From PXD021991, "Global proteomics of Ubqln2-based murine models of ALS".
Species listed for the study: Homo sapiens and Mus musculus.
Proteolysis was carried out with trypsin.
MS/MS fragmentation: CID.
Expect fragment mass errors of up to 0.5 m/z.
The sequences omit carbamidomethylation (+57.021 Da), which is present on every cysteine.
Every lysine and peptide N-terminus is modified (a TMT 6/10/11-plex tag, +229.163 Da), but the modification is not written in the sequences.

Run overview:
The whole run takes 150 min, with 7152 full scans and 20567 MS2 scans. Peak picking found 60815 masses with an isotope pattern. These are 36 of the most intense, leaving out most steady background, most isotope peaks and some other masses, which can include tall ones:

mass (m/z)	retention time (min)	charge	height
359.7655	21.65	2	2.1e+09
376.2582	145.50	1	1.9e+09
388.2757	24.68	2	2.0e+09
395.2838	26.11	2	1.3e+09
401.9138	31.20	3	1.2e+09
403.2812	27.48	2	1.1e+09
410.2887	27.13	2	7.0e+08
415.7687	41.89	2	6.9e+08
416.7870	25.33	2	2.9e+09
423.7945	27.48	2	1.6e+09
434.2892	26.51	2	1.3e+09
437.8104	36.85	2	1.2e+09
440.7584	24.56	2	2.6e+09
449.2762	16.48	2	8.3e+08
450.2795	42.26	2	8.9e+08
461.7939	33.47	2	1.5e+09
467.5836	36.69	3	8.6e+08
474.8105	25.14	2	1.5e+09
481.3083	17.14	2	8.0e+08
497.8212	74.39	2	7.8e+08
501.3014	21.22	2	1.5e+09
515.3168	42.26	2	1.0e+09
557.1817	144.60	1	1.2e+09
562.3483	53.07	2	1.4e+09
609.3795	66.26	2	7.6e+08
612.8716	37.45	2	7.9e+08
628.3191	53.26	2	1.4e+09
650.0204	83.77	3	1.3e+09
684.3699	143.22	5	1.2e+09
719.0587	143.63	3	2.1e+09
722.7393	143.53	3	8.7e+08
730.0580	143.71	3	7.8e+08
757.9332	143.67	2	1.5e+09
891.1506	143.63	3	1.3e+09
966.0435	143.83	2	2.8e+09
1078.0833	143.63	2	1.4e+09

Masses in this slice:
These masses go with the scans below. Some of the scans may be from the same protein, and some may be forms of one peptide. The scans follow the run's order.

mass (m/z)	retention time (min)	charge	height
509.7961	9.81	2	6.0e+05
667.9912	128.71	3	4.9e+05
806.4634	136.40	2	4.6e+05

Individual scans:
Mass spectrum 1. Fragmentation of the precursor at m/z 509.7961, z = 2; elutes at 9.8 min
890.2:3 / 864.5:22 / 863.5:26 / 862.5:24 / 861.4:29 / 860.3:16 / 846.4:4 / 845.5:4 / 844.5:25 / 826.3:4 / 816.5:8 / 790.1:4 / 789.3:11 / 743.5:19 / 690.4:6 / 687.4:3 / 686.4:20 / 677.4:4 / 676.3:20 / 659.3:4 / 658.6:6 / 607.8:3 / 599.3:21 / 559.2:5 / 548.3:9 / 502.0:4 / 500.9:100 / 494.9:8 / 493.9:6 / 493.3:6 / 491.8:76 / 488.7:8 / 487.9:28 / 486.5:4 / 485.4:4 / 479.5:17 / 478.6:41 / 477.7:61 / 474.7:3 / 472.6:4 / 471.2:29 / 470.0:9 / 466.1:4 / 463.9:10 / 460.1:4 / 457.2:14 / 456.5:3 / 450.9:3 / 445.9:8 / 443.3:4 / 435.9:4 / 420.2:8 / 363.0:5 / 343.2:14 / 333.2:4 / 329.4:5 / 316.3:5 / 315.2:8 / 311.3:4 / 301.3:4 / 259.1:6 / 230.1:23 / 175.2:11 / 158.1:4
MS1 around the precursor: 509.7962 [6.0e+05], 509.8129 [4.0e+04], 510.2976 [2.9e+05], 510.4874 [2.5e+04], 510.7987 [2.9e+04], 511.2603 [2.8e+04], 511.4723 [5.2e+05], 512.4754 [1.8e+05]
Ranking:
#1 LQQSGTR (99%)
Protein: UAP56-interacting factor (Fyttd1, Q91Z49)
Peak annotations: y1-NH3 158.1; y1 175.2; y2-NH3 259.1; y3 333.2; b1 343.2; y4 420.2; a2 443.3; b2 471.2; prec-H2O++ 500.9; y5 548.3; b3 599.3; y6-NH3 659.3; y6 676.3; y6 isotope 677.4; b4 686.4; b4 isotope 687.4; b5 743.5; a6 816.5; b6 844.5; b6 isotope 845.5

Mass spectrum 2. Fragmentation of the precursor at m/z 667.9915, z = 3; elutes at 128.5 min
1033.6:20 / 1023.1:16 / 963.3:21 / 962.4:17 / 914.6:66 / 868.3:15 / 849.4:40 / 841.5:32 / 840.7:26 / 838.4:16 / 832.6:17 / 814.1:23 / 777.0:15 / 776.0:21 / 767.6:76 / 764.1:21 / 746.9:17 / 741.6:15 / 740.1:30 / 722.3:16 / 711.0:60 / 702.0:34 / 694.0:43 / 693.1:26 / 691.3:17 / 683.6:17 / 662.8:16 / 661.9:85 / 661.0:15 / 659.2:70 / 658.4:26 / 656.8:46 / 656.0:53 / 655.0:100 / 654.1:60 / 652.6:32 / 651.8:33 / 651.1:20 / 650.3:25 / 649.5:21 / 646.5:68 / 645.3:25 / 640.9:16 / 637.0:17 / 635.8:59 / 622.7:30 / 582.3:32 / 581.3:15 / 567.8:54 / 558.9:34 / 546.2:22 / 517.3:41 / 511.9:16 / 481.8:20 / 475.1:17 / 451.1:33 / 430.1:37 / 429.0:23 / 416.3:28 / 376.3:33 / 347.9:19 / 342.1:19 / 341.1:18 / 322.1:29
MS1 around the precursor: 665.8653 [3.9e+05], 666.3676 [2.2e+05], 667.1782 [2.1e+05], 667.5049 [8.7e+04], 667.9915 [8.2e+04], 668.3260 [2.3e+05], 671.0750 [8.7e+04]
Ranking:
#1 DNSMTAIATQASMEFR (99%)
Protein: Ral GTPase-activating protein subunit beta (Ralgapb, A2ACC6)
Peak annotations: y2 322.1; y3 451.1; b8++ 517.3; b3 546.2; b9-H2O++ 558.9; b9++ 567.8; y4 582.3; b11-H2O++ 658.4; prec-H2O+++ 661.9; b12-H2O++ 702.0; b12++ 711.0; y6-H2O 722.3; y6 740.1; b13-H2O++ 767.6; b6 849.4; y7 868.3; b15++ 914.6; b7 962.4; b8 1033.6

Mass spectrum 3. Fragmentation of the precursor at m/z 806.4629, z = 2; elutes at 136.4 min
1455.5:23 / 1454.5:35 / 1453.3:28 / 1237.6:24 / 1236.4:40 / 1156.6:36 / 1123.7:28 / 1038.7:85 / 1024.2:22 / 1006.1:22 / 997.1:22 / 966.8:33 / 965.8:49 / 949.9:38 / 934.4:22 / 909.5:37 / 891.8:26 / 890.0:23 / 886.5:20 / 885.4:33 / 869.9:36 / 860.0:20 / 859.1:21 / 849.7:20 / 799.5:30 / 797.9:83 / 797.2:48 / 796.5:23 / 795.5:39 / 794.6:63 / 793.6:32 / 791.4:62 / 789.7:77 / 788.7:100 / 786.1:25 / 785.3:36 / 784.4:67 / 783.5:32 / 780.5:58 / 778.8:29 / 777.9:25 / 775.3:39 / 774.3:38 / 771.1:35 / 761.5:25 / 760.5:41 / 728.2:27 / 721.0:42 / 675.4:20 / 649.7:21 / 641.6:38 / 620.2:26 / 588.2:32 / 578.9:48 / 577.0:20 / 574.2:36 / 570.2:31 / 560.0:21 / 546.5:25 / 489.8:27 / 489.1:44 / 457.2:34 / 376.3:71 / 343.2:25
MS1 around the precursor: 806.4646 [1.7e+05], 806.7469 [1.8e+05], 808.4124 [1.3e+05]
Ranking:
#1 TNEFMTAVLK (99%)
Protein: Ubiquitin-like-conjugating enzyme ATG10 (Atg10, Q8R1P4)
Peak annotations: y1 376.3; y2 489.1; b3 574.2; y3 588.2; y5 760.5; y5 isotope 761.5; prec-H2O++ 797.2; b7 1024.2; y7 1038.7; b8 1123.7; b9 1236.4; b9 isotope 1237.6

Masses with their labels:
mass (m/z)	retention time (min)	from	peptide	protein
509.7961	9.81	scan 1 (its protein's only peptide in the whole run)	LQQSGTR	Fyttd1 (rests on one peptide)
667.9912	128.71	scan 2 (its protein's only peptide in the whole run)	DNSMTAIATQASMEFR	Ralgapb (rests on one peptide)
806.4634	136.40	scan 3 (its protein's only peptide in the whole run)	TNEFMTAVLK	Atg10 (rests on one peptide)